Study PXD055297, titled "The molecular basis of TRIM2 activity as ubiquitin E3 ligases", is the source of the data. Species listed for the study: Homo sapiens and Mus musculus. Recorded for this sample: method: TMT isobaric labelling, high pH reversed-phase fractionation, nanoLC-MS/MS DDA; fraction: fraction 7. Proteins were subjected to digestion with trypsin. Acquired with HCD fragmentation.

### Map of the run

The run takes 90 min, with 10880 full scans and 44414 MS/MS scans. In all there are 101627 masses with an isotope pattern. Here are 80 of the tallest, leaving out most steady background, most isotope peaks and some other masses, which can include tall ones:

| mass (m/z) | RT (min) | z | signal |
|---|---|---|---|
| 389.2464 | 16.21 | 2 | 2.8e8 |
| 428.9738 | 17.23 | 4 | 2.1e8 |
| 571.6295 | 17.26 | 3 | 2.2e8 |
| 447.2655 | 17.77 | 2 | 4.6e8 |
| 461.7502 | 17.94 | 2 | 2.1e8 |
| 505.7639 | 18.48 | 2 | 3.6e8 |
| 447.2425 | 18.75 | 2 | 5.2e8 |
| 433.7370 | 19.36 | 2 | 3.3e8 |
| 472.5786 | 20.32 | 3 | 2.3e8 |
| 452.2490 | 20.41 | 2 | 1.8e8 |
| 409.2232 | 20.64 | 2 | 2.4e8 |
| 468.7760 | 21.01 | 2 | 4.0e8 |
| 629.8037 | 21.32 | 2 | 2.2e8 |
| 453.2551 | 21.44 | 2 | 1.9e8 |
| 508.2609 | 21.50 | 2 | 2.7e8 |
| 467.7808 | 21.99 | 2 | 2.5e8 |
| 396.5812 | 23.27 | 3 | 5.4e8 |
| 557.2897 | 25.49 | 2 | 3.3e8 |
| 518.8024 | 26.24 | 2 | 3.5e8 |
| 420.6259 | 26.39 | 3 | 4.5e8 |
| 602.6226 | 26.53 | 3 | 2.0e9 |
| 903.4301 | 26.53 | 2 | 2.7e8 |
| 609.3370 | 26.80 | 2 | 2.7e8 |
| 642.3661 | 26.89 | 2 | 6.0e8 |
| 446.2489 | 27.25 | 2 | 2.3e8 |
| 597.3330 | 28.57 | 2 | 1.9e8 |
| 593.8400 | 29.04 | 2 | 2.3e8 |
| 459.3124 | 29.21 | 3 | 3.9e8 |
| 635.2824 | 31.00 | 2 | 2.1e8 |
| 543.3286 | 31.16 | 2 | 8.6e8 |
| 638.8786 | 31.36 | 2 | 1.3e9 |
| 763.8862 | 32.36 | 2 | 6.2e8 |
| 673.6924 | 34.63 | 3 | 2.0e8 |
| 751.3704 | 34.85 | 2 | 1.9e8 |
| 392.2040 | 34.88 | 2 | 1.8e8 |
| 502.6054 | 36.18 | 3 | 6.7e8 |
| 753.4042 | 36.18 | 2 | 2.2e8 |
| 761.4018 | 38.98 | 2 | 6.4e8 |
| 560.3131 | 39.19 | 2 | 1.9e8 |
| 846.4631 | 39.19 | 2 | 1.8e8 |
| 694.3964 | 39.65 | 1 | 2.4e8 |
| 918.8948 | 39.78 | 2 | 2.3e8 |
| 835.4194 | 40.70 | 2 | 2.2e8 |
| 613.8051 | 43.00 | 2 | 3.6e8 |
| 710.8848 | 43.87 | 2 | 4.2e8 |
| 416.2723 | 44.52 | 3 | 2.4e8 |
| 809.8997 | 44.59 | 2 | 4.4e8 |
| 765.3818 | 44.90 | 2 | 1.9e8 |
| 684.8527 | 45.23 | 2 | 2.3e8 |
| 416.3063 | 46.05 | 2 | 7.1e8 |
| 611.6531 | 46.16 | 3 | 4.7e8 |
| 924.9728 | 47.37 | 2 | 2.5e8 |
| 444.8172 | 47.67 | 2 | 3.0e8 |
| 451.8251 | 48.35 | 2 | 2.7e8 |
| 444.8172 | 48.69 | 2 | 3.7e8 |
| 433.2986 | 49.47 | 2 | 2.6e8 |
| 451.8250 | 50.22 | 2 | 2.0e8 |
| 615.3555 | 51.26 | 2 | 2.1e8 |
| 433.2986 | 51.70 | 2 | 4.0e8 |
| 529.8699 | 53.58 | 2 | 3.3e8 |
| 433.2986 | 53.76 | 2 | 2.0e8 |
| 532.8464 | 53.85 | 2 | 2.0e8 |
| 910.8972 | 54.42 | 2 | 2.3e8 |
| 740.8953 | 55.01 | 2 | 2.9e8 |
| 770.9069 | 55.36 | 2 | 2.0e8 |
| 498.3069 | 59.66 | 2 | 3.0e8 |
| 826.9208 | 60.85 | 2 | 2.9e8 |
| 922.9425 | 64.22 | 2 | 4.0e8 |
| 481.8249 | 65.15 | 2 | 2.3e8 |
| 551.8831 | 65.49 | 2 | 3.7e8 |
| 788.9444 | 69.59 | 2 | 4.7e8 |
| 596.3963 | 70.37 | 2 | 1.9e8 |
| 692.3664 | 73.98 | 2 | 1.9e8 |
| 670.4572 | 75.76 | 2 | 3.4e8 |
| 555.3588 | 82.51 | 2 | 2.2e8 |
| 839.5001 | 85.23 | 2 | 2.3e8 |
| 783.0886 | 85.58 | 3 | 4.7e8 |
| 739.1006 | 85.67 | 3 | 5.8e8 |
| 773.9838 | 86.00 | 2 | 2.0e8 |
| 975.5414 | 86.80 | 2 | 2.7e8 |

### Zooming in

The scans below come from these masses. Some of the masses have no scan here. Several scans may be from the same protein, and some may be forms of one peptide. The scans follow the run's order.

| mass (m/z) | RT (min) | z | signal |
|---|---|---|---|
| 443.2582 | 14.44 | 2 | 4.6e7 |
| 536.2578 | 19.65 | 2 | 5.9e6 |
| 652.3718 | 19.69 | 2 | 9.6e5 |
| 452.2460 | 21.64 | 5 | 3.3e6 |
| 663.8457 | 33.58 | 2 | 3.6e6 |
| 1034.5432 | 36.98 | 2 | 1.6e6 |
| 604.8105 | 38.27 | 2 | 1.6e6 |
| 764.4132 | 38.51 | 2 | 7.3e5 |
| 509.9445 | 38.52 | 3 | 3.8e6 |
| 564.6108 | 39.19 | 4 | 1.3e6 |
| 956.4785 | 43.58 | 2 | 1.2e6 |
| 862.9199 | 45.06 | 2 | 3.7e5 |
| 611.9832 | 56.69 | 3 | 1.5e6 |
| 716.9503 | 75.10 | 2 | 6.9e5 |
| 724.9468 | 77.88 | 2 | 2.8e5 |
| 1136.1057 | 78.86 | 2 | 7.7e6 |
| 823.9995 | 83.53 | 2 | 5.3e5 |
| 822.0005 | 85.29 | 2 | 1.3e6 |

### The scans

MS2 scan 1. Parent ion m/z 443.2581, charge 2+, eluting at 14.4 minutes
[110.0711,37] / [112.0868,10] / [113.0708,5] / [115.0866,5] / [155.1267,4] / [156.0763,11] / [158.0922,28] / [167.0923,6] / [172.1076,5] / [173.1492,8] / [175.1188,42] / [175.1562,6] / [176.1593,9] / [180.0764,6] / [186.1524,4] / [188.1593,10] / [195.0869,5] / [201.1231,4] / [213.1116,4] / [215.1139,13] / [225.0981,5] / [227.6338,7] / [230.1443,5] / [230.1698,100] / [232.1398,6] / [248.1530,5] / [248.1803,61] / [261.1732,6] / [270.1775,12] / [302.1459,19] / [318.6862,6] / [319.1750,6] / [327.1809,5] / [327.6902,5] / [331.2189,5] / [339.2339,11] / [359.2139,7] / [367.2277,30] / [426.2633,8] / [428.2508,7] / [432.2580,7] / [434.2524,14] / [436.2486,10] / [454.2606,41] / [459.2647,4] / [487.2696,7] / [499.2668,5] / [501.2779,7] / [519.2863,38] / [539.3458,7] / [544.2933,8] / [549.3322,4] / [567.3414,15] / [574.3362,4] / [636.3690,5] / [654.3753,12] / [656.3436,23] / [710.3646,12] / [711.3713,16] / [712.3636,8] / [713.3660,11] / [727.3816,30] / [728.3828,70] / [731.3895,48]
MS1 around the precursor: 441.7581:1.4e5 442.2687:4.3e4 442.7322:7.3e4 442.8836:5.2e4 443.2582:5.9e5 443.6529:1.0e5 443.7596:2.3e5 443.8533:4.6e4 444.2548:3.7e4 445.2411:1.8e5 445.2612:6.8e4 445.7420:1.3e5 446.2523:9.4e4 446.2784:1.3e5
Peak assignments: none
Interpretation: none found

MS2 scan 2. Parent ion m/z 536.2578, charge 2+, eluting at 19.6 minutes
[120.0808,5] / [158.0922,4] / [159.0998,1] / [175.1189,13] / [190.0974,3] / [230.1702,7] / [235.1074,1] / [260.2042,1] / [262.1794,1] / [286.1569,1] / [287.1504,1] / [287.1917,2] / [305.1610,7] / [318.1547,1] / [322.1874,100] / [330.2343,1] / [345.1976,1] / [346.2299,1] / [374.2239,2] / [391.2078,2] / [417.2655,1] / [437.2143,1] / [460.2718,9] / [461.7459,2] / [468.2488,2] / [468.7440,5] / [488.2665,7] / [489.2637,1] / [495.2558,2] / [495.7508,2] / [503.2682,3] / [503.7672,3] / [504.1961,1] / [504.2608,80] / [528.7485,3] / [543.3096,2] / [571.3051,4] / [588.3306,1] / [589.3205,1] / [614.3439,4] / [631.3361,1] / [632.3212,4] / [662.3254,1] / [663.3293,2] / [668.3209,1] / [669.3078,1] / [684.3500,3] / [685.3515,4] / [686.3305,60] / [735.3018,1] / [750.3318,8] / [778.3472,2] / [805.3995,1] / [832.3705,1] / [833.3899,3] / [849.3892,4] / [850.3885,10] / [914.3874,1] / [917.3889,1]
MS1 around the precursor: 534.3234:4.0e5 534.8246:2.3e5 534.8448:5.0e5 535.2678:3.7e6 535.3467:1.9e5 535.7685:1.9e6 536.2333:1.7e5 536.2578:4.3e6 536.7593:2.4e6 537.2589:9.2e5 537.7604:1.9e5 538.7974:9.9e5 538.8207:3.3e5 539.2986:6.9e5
Peak assignments: y1 +R (175.1189) | y2 +F (322.1874) | y3 +D (437.2143) | b1 +[TMT6plex]-G (287.1917) | b2 +S (374.2239) | b3 +N (488.2665) | b5 +M[Oxidation]D (750.3318) | y1-NH3 (158.0922) | y2-NH3 (305.1610) | b4-CH4SO (571.3051) | b5-CH4SO (686.3305) | a2 (346.2299) | a3 (460.2718) | precursor-CH4SO++ (504.2608) | imm F (120.0808) | cleaved tag (230.1702)
Interpretation: [TMT6plex]-GSNM[Oxidation]DFR
Estimated confidence: 0.99
Source protein: Eukaryotic translation initiation factor 4H (Eif4h, Q9WUK2)

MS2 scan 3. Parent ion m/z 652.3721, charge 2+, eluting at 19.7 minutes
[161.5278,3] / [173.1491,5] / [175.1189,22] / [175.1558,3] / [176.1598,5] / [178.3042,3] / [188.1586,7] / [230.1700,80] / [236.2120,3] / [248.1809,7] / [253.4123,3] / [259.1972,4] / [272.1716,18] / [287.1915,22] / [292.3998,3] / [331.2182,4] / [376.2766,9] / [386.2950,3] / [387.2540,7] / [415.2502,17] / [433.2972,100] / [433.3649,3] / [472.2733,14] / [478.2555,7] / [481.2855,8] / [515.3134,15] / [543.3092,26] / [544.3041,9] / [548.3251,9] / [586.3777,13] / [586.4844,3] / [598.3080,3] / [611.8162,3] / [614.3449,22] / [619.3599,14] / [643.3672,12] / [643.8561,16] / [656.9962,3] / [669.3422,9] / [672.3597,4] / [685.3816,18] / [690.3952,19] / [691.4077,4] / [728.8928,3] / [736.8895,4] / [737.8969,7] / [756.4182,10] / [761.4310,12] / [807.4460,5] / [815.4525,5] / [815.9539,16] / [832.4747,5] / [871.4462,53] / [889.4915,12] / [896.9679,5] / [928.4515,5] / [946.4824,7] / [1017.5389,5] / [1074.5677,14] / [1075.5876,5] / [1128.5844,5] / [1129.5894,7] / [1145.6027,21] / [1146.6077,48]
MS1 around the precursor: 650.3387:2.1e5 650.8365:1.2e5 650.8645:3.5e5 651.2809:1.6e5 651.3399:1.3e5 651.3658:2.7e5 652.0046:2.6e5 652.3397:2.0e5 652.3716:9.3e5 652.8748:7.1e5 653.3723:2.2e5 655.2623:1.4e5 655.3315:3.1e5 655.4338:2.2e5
Peak assignments: y1 +K[TMT6plex] (376.2766) | y2 +G (433.2972) | y3 +D (548.3251) | y4 +A (619.3599) | y5 +A (690.3952) | y6 +A (761.4310) | y7 +A (832.4747) | y8 +G (889.4915) | b1 +[TMT6plex]-G (287.1915) | b2 +Q (415.2502) | b3 +G (472.2733) | b4 +A (543.3092) | b5 +A (614.3449) | b6 +A (685.3816) | b7 +A (756.4182) | b8 +D (871.4462) | y7-NH3 (815.4525) | a1 (259.1972) | a2 (387.2540) | a4 (515.3134) | precursor-H2O++ (643.3672) | precursor-NH3++ (643.8561) | cleaved tag (230.1700)
Interpretation: [TMT6plex]-GQGAAAADGK[TMT6plex]
Estimated confidence: 0.99
Source protein: Transcription initiation factor TFIID subunit 6 (Taf6, Q62311)

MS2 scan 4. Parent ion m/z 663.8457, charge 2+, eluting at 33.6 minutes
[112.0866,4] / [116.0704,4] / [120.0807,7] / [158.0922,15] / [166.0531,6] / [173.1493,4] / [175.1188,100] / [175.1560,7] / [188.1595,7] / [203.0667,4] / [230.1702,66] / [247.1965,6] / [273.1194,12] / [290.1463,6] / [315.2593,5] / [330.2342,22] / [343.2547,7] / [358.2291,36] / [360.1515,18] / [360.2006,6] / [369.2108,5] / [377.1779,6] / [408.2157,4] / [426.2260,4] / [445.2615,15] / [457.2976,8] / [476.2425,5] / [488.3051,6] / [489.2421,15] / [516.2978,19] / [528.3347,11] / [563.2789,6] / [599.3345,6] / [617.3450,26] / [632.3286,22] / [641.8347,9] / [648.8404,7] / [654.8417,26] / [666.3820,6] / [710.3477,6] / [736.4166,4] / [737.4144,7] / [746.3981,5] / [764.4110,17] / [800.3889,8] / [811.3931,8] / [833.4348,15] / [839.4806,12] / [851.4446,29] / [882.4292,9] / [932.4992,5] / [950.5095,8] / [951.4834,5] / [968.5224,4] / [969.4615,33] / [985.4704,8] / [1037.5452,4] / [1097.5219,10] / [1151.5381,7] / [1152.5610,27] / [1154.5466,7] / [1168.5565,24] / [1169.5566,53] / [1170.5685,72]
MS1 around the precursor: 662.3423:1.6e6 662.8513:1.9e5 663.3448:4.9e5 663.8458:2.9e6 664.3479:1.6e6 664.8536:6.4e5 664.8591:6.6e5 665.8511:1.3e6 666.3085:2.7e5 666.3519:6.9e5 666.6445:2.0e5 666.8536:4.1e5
Peak assignments: y1 +R (175.1188) | y2 +D (290.1463) | y3 +S (377.1779) | y4 +V (476.2425) | y5 +S (563.2789) | y6 +F (710.3477) | y7 +T (811.3931) | y8 +A (882.4292) | y9 +S (969.4615) | b1 +[TMT6plex]-Q (358.2291) | b2 +S (445.2615) | b3 +A (516.2978) | b4 +T (617.3450) | b5 +F (764.4110) | b6 +S (851.4446) | b7 +V (950.5095) | b8 +S (1037.5452) | b9 +D (1152.5610) | y1-NH3 (158.0922) | y2-NH3 (273.1194) | y3-NH3 (360.1515) | b4-H2O (599.3345) | b5-H2O (746.3981) | b6-H2O (833.4348) | b7-H2O (932.4992) | a1 (330.2342) | a3 (488.3051) | a5 (736.4166) | precursor-H2O++ (654.8417) | int SD (203.0667) | imm R-NH3 (112.0866) | imm F (120.0807) | cleaved tag (230.1702)
Interpretation: [TMT6plex]-QSATFSVSDR
Estimated confidence: 0.99
Source protein: Nucleolar complex protein 2 homolog (Noc2l, Q9WV70)

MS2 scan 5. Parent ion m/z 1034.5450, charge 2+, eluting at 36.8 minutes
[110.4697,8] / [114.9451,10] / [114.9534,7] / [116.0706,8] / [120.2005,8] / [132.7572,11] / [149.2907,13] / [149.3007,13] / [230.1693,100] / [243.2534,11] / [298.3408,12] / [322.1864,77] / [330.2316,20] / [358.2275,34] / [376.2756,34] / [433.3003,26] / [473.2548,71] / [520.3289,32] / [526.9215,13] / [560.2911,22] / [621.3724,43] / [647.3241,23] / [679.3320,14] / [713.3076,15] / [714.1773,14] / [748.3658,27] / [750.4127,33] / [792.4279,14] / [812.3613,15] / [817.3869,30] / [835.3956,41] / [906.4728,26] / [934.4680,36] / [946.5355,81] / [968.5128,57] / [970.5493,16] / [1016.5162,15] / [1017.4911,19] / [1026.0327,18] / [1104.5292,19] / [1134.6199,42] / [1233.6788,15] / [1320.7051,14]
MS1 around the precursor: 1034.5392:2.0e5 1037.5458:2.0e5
Peak assignments: y1 +K[TMT6plex] (376.2756) | y2 +G (433.3003) | y3 +S (520.3289) | y4 +T (621.3724) | y5 +E (750.4127) | y7 +PV (946.5355) | y9 +TS (1134.6199) | y10 +V (1233.6788) | y11 +S (1320.7051) | b1 +[TMT6plex]-Q (358.2275) | b2 +D (473.2548) | b3 +S (560.2911) | b4 +S (647.3241) | b5 +T (748.3658) | b6 +S (835.3956) | b7 +V (934.4680) | b6-H2O (817.3869) | b8-H2O (1017.4911) | b9-H2O (1104.5292) | a1 (330.2316) | a7 (906.4728) | precursor-NH3++ (1026.0327) | cleaved tag (230.1693)
Interpretation: [TMT6plex]-QDSSTSVTSPVETSGK[TMT6plex]
Estimated confidence: 0.99
Source protein: NK-tumor recognition protein (Nktr, P30415)

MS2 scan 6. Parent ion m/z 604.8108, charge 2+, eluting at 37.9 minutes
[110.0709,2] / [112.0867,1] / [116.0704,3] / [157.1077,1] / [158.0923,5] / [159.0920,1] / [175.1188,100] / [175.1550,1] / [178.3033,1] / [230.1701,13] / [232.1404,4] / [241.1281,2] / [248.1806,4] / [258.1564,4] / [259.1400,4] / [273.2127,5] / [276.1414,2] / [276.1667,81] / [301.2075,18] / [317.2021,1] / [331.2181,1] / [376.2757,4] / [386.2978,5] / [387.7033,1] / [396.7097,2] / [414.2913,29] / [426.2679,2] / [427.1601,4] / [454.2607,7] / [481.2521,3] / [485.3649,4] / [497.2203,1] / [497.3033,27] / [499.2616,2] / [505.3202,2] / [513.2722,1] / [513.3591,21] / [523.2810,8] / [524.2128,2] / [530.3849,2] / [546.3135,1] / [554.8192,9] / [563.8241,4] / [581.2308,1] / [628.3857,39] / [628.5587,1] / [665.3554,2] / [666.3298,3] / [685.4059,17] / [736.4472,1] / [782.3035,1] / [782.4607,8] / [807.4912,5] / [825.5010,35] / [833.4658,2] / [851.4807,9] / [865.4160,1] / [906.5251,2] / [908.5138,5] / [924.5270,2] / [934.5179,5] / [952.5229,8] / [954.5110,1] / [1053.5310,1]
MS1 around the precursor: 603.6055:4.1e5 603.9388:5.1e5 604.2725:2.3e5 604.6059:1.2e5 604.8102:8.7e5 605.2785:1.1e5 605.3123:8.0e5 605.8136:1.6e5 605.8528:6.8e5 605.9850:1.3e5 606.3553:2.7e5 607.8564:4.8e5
Peak assignments: y1 +R (175.1188) | y2 +T (276.1667) | y3 +C[Trioxidation] (427.1601) | y4 +P (524.2128) | y5 +G (581.2308) | b1 +[TMT6plex]-A (301.2075) | b2 +L (414.2913) | b3 +V (513.3591) | b4 +D (628.3857) | b5 +G (685.4059) | b6 +P (782.4607) | y1-H2O (157.1077) | y1-NH3 (158.0923) | y2-H2O (258.1564) | y2-NH3 (259.1400) | a1 (273.2127) | a2 (386.2978) | a3 (485.3649) | imm R-NH3 (112.0867) | cleaved tag (230.1701)
Interpretation: [TMT6plex]-ALVDGPC[Trioxidation]TR
Estimated confidence: 0.90
Source protein: Large ribosomal subunit protein eL14 (Rpl14, Q9CR57)

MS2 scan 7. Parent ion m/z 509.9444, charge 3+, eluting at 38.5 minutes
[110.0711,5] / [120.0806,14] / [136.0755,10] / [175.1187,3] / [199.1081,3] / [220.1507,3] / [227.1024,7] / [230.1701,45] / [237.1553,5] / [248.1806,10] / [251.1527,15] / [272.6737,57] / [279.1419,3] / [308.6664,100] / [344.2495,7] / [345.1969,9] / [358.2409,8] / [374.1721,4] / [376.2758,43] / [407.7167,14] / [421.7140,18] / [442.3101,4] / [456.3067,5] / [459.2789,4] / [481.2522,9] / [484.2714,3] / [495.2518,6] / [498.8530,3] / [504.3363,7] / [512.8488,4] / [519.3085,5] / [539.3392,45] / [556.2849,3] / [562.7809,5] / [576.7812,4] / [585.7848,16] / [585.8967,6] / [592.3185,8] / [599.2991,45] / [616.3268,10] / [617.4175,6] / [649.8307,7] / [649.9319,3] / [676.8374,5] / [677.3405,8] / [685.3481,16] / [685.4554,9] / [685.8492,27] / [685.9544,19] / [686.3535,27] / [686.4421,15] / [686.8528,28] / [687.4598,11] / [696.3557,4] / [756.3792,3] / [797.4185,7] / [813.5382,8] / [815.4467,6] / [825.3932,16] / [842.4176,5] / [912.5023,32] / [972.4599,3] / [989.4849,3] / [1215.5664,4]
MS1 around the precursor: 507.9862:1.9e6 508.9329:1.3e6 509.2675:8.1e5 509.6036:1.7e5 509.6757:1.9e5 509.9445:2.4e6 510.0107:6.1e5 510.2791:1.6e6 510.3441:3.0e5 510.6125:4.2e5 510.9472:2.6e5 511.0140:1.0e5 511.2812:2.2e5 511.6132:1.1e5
Peak assignments: y1 +K[TMT6plex] (376.2758) | y2 +Y (539.3392) | y4 +EF (815.4467) | y5 +P (912.5023) | y7++ +RD (592.3185) | b1 +[TMT6plex]-D (345.1969) | b2++ +R (251.1527) | b3 +D (616.3268) | b3++ (308.6664) | b5 +PE (842.4176) | b5++ (421.7140) | b6 +F (989.4849) | b6++ (495.2518) | b7++ +Y (576.7812) | b2-NH3 (484.2714) | b3-NH3 (599.2991) | b4-NH3 (696.3557) | b5-NH3 (825.3932) | b6-NH3 (972.4599) | int PE-CO (199.1081) | int PE (227.1024) | int PEF (374.1721) | imm F (120.0806) | imm Y (136.0755) | cleaved tag (230.1701)
Interpretation: [TMT6plex]-DRDPEFYK[TMT6plex]
Estimated confidence: 0.99
Source protein: Nucleolar complex protein 2 homolog (Noc2l, Q9WV70)

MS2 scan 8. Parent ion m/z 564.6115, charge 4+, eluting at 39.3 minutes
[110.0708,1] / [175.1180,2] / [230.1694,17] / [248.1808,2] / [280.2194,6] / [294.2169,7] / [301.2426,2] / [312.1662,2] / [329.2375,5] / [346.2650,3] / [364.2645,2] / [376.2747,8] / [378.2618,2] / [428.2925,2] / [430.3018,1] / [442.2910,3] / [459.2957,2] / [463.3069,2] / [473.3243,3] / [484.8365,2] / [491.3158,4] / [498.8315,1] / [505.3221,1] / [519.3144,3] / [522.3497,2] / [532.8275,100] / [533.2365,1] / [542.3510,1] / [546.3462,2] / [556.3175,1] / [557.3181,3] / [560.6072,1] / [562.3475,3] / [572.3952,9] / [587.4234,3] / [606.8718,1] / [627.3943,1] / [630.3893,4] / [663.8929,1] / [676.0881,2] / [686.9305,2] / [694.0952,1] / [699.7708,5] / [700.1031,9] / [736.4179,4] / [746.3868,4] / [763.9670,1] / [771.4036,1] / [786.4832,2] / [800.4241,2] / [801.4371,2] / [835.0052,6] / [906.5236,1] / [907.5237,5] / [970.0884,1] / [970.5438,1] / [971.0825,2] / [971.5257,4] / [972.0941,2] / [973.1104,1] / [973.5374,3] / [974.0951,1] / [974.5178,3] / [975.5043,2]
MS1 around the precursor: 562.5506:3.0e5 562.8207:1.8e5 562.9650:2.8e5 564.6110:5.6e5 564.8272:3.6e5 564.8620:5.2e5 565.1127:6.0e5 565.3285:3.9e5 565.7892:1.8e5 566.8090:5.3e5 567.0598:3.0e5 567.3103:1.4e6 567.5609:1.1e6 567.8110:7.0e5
Peak assignments: y1 +K[TMT6plex] (376.2747) | y3 +PV (572.3952) | y5++ +NK[TMT6plex] (522.3497) | y7++ +SE (630.3893) | y8++ +L (686.9305) | y10++ +AQ (786.4832) | y11++ +P (835.0052) | b1 +[TMT6plex]-K[TMT6plex] (587.4234) | b1++ (294.2169) | b3++ +PA (378.2618) | b4++ +Q (442.2910) | b5++ +L (498.8315) | b6++ +S (542.3510) | b7++ +E (606.8718) | b8++ +N (663.8929) | b11+++ +K[TMT6plex]PV (627.3943) | cleaved tag (230.1694)
Interpretation: [TMT6plex]-K[TMT6plex]PAQLSENK[TMT6plex]PVK[TMT6plex]
Estimated confidence: 0.99
Source protein: NK-tumor recognition protein (Nktr, P30415)

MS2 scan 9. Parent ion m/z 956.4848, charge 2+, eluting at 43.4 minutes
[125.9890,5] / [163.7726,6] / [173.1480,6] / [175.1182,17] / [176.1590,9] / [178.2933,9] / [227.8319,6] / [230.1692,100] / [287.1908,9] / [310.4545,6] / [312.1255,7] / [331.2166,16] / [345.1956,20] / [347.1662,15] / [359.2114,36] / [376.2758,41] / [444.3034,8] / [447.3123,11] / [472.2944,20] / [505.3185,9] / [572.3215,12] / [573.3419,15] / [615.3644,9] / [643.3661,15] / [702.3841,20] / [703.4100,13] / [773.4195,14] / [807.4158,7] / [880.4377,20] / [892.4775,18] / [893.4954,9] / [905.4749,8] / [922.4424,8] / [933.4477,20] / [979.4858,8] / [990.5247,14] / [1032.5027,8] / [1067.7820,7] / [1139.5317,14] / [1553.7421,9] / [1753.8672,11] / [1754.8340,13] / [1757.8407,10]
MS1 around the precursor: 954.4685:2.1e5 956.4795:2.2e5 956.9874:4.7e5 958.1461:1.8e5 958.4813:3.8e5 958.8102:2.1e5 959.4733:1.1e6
Peak assignments: y1 +K[TMT6plex] (376.2758) | y2 +A (447.3123) | y6 (880.4377) | y8 +C[Carbamidomethyl]V (1139.5317) | y12 (1553.7421) | b1 +[TMT6plex]-E (359.2114) | b2 +I (472.2944) | b3 +T (573.3419) | b4 +E (702.3841) | b5 +A (773.4195) | b6 +C[Carbamidomethyl] (933.4477) | a1 (331.2166) | a2 (444.3034) | cleaved tag (230.1692)
Interpretation: [TMT6plex]-EITEAC[Carbamidomethyl]VGSC[Carbamidomethyl]EAK[TMT6plex]
Estimated confidence: 0.99
Source protein: Transcription initiation factor TFIID subunit 6 (Taf6, Q62311)

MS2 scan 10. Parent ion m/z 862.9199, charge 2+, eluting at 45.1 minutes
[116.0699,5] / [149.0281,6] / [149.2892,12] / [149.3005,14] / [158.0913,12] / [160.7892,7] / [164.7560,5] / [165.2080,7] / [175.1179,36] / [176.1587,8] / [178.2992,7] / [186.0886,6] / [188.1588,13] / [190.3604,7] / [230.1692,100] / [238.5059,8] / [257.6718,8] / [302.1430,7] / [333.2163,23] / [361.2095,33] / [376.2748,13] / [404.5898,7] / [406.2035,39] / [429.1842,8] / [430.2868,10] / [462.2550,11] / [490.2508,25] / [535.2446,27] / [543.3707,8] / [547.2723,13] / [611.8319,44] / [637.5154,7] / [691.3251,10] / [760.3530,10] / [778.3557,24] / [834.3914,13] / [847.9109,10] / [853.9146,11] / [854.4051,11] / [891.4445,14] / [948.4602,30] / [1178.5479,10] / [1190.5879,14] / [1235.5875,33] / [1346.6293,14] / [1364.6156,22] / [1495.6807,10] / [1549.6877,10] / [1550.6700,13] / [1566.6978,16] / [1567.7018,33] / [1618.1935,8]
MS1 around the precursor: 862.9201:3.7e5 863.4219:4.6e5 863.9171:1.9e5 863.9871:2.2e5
Peak assignments: y1 +R (175.1179) | y4 +SGS (406.2035) | y5 +E (535.2446) | y8 +GLE (834.3914) | y13 (1235.5875) | y14 +E (1364.6156) | b1 +[TMT6plex]-M (361.2095) | b2 +E (490.2508) | b3 +G (547.2723) | b5 +SG (691.3251) | b6 +S (778.3557) | b7 +L (891.4445) | b8 +G (948.4602) | b10 +LE (1190.5879) | y1-NH3 (158.0913) | y3-NH3 (302.1430) | b6-H2O (760.3530) | a1 (333.2163) | a2 (462.2550) | precursor-H2O++ (853.9146) | precursor-NH3++ (854.4051) | cleaved tag (230.1692)
Interpretation: [TMT6plex]-MEGSGSLGLEESGSR
Estimated confidence: 0.99
Source protein: Nuclear inhibitor of protein phosphatase 1 (Ppp1r8, Q8R3G1)

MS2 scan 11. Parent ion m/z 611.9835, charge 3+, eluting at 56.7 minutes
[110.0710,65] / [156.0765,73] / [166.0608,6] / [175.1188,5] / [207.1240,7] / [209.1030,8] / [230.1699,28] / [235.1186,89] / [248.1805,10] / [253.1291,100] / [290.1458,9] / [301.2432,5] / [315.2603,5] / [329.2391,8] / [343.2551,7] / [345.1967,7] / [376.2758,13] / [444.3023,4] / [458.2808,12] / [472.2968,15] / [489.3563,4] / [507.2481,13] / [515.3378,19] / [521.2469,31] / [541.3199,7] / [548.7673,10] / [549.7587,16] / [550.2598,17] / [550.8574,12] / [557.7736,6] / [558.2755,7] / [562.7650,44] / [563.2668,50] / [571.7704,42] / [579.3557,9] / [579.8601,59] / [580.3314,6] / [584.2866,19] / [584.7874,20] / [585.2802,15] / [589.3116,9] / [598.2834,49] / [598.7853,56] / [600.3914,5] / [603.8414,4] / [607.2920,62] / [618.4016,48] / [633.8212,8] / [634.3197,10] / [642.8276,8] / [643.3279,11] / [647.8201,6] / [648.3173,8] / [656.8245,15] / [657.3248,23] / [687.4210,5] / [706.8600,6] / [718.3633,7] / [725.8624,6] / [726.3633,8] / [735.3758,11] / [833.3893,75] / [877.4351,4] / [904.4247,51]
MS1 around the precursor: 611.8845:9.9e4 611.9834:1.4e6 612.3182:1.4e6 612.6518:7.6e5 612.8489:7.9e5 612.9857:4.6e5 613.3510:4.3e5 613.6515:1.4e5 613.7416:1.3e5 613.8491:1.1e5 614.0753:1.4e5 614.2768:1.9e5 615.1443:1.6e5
Peak assignments: y1 +H (156.0765) | y2 +P (253.1291) | b1 +[TMT6plex]-V (329.2391) | b2 +E (458.2808) | b4 +ME (718.3633) | b5 +D (833.3893) | b6 +A (904.4247) | b7++ +H (521.2469) | b8++ +T (571.7704) | b9++ +A (607.2920) | b10++ +V (656.8245) | y2-H2O (235.1186) | b8-H2O++ (562.7650) | b9-H2O++ (598.2834) | b10-H2O++ (647.8201) | b12-H2O++ (725.8624) | a1 (301.2432) | int AH (209.1030) | imm H (110.0710) | cleaved tag (230.1699) | b8-H2O++ M+1 (563.2668) | b9-H2O++ M+1 (598.7853) | b10-H2O++ M+1 (648.3173) | b10++ M+1 (657.3248) | b12-H2O++ M+1 (726.3633)
Interpretation: [TMT6plex]-VEMEDAHTAVVGIPH
Estimated confidence: 0.99
Source protein: Protein phosphatase 1B (Ppm1b, P36993)

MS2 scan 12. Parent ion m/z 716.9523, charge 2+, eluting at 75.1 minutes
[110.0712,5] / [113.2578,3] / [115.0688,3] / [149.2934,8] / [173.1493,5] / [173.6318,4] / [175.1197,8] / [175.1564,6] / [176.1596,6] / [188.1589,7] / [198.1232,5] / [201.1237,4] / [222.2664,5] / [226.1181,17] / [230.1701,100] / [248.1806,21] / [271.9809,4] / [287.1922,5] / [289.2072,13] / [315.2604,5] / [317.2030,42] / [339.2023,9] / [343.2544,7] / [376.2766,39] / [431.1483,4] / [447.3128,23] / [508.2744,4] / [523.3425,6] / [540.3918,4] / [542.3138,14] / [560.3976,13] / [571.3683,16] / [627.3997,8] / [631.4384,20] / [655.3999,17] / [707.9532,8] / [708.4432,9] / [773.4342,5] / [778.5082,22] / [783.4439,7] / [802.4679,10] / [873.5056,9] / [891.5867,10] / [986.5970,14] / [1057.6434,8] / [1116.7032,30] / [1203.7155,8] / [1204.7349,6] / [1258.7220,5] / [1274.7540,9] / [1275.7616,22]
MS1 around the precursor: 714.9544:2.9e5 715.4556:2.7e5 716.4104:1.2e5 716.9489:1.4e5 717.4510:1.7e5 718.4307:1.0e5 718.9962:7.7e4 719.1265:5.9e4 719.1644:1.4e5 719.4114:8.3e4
Peak assignments: y1 +K[TMT6plex] (376.2766) | y2 +A (447.3128) | y3 +L (560.3976) | y4 +A (631.4384) | y5 +F (778.5082) | y6 +L (891.5867) | y8 +PQ (1116.7032) | b1 +[TMT6plex]-S (317.2030) | b3 +PQ (542.3138) | b4 +L (655.3999) | b5 +F (802.4679) | b6 +A (873.5056) | b7 +L (986.5970) | a1 (289.2072) | a4 (627.3997) | precursor-H2O++ (707.9532) | precursor-NH3++ (708.4432) | int PQ-CO (198.1232) | int PQ (226.1181) | int PQL (339.2023) | cleaved tag (230.1701)
Interpretation: [TMT6plex]-SPQLFALAK[TMT6plex]
Estimated confidence: 0.99
Source protein: Tetratricopeptide repeat protein 27 (Ttc27, Q8CD92)

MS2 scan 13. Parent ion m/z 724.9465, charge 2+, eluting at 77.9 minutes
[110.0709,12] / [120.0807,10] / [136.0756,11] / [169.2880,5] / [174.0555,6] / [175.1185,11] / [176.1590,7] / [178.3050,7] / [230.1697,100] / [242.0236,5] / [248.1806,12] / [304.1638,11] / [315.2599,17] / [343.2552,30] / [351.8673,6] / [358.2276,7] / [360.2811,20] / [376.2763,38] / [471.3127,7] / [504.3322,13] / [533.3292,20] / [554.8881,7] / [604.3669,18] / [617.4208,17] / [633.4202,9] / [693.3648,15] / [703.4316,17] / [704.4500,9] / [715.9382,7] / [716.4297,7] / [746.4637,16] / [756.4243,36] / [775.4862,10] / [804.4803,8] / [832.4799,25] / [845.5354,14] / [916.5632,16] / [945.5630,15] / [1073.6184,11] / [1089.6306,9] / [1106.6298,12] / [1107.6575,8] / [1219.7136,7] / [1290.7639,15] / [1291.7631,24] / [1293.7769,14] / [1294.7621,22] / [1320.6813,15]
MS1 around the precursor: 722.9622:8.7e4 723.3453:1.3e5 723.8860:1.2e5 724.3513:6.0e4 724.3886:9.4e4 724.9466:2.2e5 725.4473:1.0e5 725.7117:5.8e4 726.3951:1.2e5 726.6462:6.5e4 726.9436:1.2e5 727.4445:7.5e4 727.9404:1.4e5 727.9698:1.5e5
Peak assignments: y1 +K[TMT6plex] (376.2763) | y2 +Q (504.3322) | y3 +L (617.4208) | y4 +E (746.4637) | y5 +V (845.5354) | y6 +A (916.5632) | y7 +W[Trp->Kynurenin] (1106.6298) | b1 +[TMT6plex]-L (343.2552) | b2 +W[Trp->Kynurenin] (533.3292) | b3 +A (604.3669) | b4 +V (703.4316) | b5 +E (832.4799) | b6 +L (945.5630) | b7 +Q (1073.6184) | y7-NH3 (1089.6306) | a1 (315.2599) | a5 (804.4803) | precursor-H2O++ (715.9382) | precursor-NH3++ (716.4297) | cleaved tag (230.1697)
Interpretation: [TMT6plex]-LW[Trp->Kynurenin]AVELQK[TMT6plex]
Estimated confidence: 0.90
Source protein: Synaptojanin-1 (Synj1, Q8CHC4)

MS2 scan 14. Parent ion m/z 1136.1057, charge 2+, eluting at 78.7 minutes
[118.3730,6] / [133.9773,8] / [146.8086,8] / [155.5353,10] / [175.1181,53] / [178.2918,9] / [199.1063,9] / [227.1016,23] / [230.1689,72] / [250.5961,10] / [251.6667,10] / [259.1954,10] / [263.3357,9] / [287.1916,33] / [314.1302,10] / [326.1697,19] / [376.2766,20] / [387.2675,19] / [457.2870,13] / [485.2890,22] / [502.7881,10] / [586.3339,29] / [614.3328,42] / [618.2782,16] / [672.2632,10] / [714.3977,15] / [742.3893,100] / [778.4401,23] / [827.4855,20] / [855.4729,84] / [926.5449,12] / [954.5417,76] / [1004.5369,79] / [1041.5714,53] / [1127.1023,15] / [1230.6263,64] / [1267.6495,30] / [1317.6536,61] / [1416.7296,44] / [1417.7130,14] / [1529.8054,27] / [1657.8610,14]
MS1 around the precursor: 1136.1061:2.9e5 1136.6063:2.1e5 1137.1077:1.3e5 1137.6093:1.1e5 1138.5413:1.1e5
Peak assignments: y1 +R (175.1181) | y3 +IV (387.2675) | y6 +VYE (778.4401) | y8 +PE (1004.5369) | y10 +PE (1230.6263) | y11 +S (1317.6536) | y12 +V (1416.7296) | y13 +L (1529.8054) | y14 +Q (1657.8610) | b1 +[TMT6plex]-G (287.1916) | b3 +PT (485.2890) | b4 +E (614.3328) | b5 +Q (742.3893) | b6 +L (855.4729) | b7 +V (954.5417) | b8 +S (1041.5714) | b10 +PE (1267.6495) | a1 (259.1954) | a4 (586.3339) | a5 (714.3977) | a7 (926.5449) | precursor-H2O++ (1127.1023) | int PT (199.1063) | int PE (227.1016) | int SPE (314.1302) | int PEV (326.1697) | cleaved tag (230.1689)
Interpretation: [TMT6plex]-GPTEQLVSPEPEVYEIVR
Estimated confidence: 0.99
Source protein: Protein phosphatase 1B (Ppm1b, P36993)

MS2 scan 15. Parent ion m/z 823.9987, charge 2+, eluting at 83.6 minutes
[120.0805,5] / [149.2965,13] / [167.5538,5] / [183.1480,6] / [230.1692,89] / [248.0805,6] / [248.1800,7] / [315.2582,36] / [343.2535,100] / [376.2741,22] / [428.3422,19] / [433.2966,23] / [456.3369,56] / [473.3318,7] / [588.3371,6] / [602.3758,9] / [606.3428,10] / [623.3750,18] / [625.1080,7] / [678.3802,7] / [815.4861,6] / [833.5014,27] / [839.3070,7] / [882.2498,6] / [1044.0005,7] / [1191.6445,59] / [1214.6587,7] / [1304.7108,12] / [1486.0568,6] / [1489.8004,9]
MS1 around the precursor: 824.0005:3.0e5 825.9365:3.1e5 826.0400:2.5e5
Peak assignments: y1 +K[TMT6plex] (376.2741) | y2 +G (433.2966) | y3 +W[Trp->Kynurenin] (623.3750) | y5 +PL (833.5014) | y9 (1191.6445) | b1 +[TMT6plex]-L (343.2535) | b2 +L (456.3369) | y3-NH3 (606.3428) | a1 (315.2582) | a2 (428.3422) | precursor-NH3++ (815.4861) | cleaved tag (230.1692)
Interpretation: [TMT6plex]-LLPSSSPLW[Trp->Kynurenin]GK[TMT6plex]
Estimated confidence: 0.90
Source protein: Nucleolar complex protein 2 homolog (Noc2l, Q9WV70)

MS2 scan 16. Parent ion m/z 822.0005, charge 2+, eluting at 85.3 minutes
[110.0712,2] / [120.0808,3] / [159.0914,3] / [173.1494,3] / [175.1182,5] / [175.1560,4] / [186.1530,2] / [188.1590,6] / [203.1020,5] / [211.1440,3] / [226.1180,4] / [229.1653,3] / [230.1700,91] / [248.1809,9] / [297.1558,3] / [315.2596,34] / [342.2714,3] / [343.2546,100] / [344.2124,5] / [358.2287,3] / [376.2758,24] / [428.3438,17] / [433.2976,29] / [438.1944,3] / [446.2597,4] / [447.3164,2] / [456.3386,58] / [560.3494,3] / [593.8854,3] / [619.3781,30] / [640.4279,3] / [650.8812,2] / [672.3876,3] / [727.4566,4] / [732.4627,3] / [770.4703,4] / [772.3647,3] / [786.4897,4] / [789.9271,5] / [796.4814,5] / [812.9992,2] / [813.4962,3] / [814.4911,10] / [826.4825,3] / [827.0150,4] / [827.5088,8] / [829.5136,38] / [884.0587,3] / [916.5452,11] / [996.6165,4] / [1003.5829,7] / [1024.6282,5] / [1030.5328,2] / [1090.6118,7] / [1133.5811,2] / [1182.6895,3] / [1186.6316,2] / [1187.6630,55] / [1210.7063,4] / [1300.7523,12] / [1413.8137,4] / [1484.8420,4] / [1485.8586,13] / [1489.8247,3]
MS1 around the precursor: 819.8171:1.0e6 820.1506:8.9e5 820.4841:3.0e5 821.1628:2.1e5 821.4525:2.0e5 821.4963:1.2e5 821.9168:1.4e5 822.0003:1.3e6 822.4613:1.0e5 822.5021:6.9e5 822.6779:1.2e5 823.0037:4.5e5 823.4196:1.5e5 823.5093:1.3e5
Against scan 15, the neutral mass is about 4.00 Da lighter. The peaks in common include scan 15's b1, b2, y1 and y2. Shifted by that mass: scan 15's y3 to 619.3781, y5 to 829.5136, y9 to 1187.6630.
Peak assignments: y1 +K[TMT6plex] (376.2758) | y2 +G (433.2976) | y3 +W (619.3781) | y4 +L (732.4627) | y5 +P (829.5136) | y6 +S (916.5452) | y7 +S (1003.5829) | y8 +S (1090.6118) | y9 +P (1187.6630) | y10 +L (1300.7523) | y10++ (650.8812) | b1 +[TMT6plex]-L (343.2546) | b2 +L (456.3386) | b4 +PS (640.4279) | b5 +S (727.4566) | b6 +S (814.4911) | b8 +PL (1024.6282) | b9 +W (1210.7063) | b6-H2O (796.4814) | a1 (315.2596) | a2 (428.3438) | a6 (786.4897) | precursor-H2O++ (812.9992) | precursor-NH3++ (813.4962) | int LP (211.1440) | imm W (159.0914) | cleaved tag (230.1700)
Interpretation: [TMT6plex]-LLPSSSPLWGK[TMT6plex]
Estimated confidence: 0.99
Source protein: Nucleolar complex protein 2 homolog (Noc2l, Q9WV70)

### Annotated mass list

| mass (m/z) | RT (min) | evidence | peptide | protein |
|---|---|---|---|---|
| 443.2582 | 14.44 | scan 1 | unknown | - |
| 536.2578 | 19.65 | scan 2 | [TMT6plex]-GSNM[Oxidation]DFR | Eif4h |
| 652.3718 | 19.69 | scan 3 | [TMT6plex]-GQGAAAADGK[TMT6plex] | Taf6 |
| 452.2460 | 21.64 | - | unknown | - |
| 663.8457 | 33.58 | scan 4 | [TMT6plex]-QSATFSVSDR | Noc2l |
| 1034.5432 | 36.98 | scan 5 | [TMT6plex]-QDSSTSVTSPVETSGK[TMT6plex] | Nktr |
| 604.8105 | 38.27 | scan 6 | [TMT6plex]-ALVDGPC[Trioxidation]TR | Rpl14 |
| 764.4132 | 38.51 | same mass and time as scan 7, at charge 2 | [TMT6plex]-DRDPEFYK[TMT6plex] | Noc2l |
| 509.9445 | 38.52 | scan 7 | [TMT6plex]-DRDPEFYK[TMT6plex] | Noc2l |
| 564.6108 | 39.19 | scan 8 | [TMT6plex]-K[TMT6plex]PAQLSENK[TMT6plex]PVK[TMT6plex] | Nktr |
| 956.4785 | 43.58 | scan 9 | [TMT6plex]-EITEAC[Carbamidomethyl]VGSC[Carbamidomethyl]EAK[TMT6plex] | Taf6 |
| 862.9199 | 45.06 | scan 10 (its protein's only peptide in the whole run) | [TMT6plex]-MEGSGSLGLEESGSR | Ppp1r8 (rests on one peptide) |
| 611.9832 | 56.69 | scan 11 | [TMT6plex]-VEMEDAHTAVVGIPH | Ppm1b |
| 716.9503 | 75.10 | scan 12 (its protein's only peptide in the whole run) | [TMT6plex]-SPQLFALAK[TMT6plex] | Ttc27 (rests on one peptide) |
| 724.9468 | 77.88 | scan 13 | [TMT6plex]-LW[Trp->Kynurenin]AVELQK[TMT6plex] | Synj1 |
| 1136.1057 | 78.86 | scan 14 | [TMT6plex]-GPTEQLVSPEPEVYEIVR | Ppm1b |
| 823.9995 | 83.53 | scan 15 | [TMT6plex]-LLPSSSPLW[Trp->Kynurenin]GK[TMT6plex] | Noc2l |
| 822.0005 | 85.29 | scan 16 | [TMT6plex]-LLPSSSPLWGK[TMT6plex] | Noc2l |

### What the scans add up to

- Scans 3 and 9: 2 peptides of Transcription initiation factor TFIID subunit 6 (Taf6, Q62311). These scans cover residues 182-191 and 226-238 of its 678 residues.
- Scans 4, 7, 15 and 16: 3 peptides of Nucleolar complex protein 2 homolog (Noc2l, Q9WV70). These scans cover residues 80-87, 236-246 and 590-599 of its 747 residues.
- Scans 5 and 8: 2 peptides of NK-tumor recognition protein (Nktr, P30415). These scans cover residues 568-579 and 1187-1202 of its 1453 residues.
- Scans 11 and 14: 2 peptides of Protein phosphatase 1B (Ppm1b, P36993). These scans cover residues 34-48 and 214-231 of its 390 residues.